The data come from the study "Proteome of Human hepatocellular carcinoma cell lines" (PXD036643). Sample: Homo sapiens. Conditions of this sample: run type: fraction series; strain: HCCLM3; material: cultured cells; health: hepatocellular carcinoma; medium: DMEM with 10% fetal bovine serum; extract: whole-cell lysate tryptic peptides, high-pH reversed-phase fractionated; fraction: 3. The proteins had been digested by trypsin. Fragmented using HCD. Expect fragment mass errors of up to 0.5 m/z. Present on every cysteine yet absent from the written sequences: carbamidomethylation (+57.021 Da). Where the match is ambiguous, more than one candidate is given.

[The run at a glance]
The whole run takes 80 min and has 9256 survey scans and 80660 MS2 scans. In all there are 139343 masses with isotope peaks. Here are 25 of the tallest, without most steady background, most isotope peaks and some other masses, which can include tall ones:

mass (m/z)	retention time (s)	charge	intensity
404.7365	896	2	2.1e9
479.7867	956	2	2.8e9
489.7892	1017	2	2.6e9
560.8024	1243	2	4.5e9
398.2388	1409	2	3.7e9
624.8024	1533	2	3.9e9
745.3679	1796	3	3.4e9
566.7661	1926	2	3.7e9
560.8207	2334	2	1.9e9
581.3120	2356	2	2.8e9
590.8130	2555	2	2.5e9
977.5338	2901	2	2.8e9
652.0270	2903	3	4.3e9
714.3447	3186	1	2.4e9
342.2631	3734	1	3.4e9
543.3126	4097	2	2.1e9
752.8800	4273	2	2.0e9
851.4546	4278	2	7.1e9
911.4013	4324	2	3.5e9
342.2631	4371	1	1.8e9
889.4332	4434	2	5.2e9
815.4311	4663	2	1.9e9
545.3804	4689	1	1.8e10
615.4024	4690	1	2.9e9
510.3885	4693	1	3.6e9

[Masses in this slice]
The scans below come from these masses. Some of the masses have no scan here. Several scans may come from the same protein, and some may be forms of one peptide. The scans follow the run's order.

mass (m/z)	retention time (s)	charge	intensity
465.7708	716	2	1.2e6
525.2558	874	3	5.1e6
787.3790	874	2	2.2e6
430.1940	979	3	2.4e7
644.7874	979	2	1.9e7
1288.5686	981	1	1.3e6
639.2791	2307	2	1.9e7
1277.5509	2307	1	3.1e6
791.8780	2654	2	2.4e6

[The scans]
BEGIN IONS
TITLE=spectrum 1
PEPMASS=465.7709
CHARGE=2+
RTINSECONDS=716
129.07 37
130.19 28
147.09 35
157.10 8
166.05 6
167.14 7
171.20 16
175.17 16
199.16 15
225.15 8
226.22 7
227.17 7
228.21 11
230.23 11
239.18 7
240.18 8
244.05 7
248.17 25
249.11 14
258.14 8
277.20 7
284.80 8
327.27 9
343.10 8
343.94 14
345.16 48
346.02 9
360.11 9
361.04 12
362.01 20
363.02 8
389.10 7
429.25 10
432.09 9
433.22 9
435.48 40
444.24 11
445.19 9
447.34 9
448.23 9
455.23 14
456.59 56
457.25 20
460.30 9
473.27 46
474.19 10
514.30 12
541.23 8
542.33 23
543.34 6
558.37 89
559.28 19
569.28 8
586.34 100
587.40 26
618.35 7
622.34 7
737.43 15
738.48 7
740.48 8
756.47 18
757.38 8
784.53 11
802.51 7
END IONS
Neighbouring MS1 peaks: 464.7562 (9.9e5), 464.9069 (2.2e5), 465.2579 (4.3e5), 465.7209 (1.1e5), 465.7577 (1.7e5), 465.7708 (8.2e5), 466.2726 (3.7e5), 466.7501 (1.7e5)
Ion assignments: y1-H2O 157.10, y1 175.17, a2 230.23, b2-H2O 240.18, b2 258.14, y3-H2O or b3-H2O 327.27, y3 or b3 345.16, p-H2O(2+) 456.59, y4 473.27, y4 13C 474.19, b5-NH3 or y5-NH3 569.28, y5 586.34, y5 13C 587.40, b7 756.47, b7 13C 757.38, y7 802.51
Ranking:
1) KESIQAVR, 0.90

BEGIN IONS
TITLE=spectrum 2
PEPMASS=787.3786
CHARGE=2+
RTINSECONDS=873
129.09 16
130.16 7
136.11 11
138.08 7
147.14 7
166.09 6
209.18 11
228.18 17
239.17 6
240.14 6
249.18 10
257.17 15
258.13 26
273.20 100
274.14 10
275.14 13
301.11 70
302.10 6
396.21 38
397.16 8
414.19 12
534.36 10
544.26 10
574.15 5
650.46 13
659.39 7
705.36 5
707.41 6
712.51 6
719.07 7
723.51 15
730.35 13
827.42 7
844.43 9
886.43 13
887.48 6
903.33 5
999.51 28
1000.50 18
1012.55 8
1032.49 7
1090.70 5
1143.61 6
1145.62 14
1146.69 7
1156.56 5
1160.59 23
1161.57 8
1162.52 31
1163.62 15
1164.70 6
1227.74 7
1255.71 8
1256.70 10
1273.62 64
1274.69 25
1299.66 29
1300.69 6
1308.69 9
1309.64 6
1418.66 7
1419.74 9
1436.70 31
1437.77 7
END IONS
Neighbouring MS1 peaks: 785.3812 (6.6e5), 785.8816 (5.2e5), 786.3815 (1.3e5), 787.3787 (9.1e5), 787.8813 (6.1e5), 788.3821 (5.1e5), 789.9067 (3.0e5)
Ion assignments: y1-H2O 129.09, imm. Y 136.11, y1 147.14, y2-H2O 257.17, y2-NH3 258.13, a2 273.20, y2 275.14, b2 301.11, b3-H2O 396.21, b3 414.19, y5 534.36, b4 574.15, b11(2+) 650.46, y12(2+) 719.07, y7 730.35, b6-NH3 827.42, b6 844.43, y8 886.43, y8 13C 887.48, y9 1000.50, a8 1012.55, y10-NH3 1143.61, a10 1156.56, y10 1160.59, y10 13C 1161.57, y11 1273.62, y11 13C 1274.69, b11 1299.66, b11 13C 1300.69, y12-H2O 1418.66, y12-NH3 1419.74, y12 1436.70, y12 13C 1437.77
Ranking:
1) HYLCNRPVGSDQK, 0.99

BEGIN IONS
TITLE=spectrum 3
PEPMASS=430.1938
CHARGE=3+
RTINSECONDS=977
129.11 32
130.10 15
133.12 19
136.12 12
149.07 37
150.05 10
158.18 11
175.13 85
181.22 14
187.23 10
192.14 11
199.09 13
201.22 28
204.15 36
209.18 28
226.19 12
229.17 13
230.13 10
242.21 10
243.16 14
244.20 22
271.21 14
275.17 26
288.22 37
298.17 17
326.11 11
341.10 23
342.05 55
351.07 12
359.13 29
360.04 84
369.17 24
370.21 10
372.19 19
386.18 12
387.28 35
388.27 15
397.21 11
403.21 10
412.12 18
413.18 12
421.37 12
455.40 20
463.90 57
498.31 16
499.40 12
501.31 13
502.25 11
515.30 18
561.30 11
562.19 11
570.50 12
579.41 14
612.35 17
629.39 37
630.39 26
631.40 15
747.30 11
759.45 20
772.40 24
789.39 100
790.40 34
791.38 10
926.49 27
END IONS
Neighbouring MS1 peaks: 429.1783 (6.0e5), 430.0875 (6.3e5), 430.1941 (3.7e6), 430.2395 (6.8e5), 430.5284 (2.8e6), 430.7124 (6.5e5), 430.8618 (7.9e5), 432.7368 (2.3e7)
Ion assignments: y1 175.13, y2-NH3 271.21, y2 288.22, y3 387.28, y7(2+) 463.90, y4-NH3 498.31, b8(2+) 501.31, y4 515.30, y9(2+) 579.41, y5 629.39, y6-NH3 772.40, y6 789.39, y6 13C 790.40, y7 926.49
Ranking:
1) MCAHCNQVIR, 0.99

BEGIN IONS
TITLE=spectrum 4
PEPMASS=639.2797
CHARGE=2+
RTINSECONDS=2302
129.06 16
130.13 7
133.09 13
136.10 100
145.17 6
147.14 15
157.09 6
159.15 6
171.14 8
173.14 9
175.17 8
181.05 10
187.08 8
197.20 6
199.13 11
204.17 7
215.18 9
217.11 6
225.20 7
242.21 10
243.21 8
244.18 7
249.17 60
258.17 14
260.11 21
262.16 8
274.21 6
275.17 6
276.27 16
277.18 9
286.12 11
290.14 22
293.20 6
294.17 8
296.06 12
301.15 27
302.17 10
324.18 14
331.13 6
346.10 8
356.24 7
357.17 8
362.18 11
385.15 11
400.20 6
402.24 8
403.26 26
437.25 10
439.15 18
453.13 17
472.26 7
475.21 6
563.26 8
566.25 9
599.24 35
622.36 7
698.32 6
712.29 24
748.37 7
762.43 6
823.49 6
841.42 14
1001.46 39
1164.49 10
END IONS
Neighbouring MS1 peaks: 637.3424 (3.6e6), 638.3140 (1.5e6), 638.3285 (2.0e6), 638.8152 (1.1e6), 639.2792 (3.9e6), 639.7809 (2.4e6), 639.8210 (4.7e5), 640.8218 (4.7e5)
Ion assignments: y1-H2O 129.06, imm. Y 136.10, y1 147.14, a2 249.17, y2-H2O 258.17, b2-NH3 260.11, y2 276.27, b2 277.18, b3 437.25, y3 439.15, b4 566.25, y4 599.24, y5 712.29, y6-H2O 823.49, y6 841.42, y7 1001.46, y8 1164.49
Ranking:
1) LYCELCYEK, 0.99

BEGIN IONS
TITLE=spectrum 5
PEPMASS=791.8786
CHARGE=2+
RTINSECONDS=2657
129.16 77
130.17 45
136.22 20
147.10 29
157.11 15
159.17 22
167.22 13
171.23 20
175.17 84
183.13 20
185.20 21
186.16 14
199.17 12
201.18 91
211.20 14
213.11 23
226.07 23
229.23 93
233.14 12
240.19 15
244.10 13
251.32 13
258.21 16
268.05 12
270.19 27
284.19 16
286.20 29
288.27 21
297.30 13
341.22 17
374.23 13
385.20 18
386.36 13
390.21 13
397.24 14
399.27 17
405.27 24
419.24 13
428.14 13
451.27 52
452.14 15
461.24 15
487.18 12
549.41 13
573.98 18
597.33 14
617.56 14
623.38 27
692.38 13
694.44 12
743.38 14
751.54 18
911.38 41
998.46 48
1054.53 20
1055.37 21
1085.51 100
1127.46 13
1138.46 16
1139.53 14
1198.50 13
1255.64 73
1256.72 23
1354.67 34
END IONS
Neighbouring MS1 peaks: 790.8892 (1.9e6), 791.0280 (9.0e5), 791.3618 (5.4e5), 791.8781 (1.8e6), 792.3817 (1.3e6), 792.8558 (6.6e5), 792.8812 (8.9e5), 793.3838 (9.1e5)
Ion assignments: imm. Y 136.22, y1-H2O 157.11, y1 175.17, a2 201.18, b2-H2O 211.20, b2 229.23, y2-H2O 270.19, y2 288.27, b4 385.20, y3 451.27, y3 13C 452.14, y5 623.38, y6 751.54, y7 911.38, y8 998.46, y9 1085.51, y10 1198.50, y11 1255.64, y11 13C 1256.72, y12 1354.67
Ranking:
1) VEVGLSSCQGDYIR, 0.99

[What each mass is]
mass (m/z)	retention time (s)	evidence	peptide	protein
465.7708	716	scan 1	KESIQAVR	DHX16
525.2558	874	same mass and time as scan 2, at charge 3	HYLCNRPVGSDQK	BLTP3B
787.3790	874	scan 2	HYLCNRPVGSDQK	BLTP3B
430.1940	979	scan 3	MCAHCNQVIR	PDLIM5
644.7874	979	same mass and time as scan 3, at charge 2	MCAHCNQVIR	PDLIM5
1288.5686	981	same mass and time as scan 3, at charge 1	MCAHCNQVIR	PDLIM5
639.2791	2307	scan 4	LYCELCYEK	PDLIM5
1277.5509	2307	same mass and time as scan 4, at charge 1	LYCELCYEK	PDLIM5
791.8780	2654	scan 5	VEVGLSSCQGDYIR	DHX16

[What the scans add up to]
- Scans 1 and 5: 2 peptides of Pre-mRNA-splicing factor ATP-dependent RNA helicase DHX16 (DHX16, O60231). These scans cover residues 389-396 and 925-938 of its 1041 residues.
- Scans 3 and 4: 2 peptides of PDZ and LIM domain protein 5 (PDLIM5, Q96HC4). These scans cover residues 419-428 and 465-473 of its 596 residues.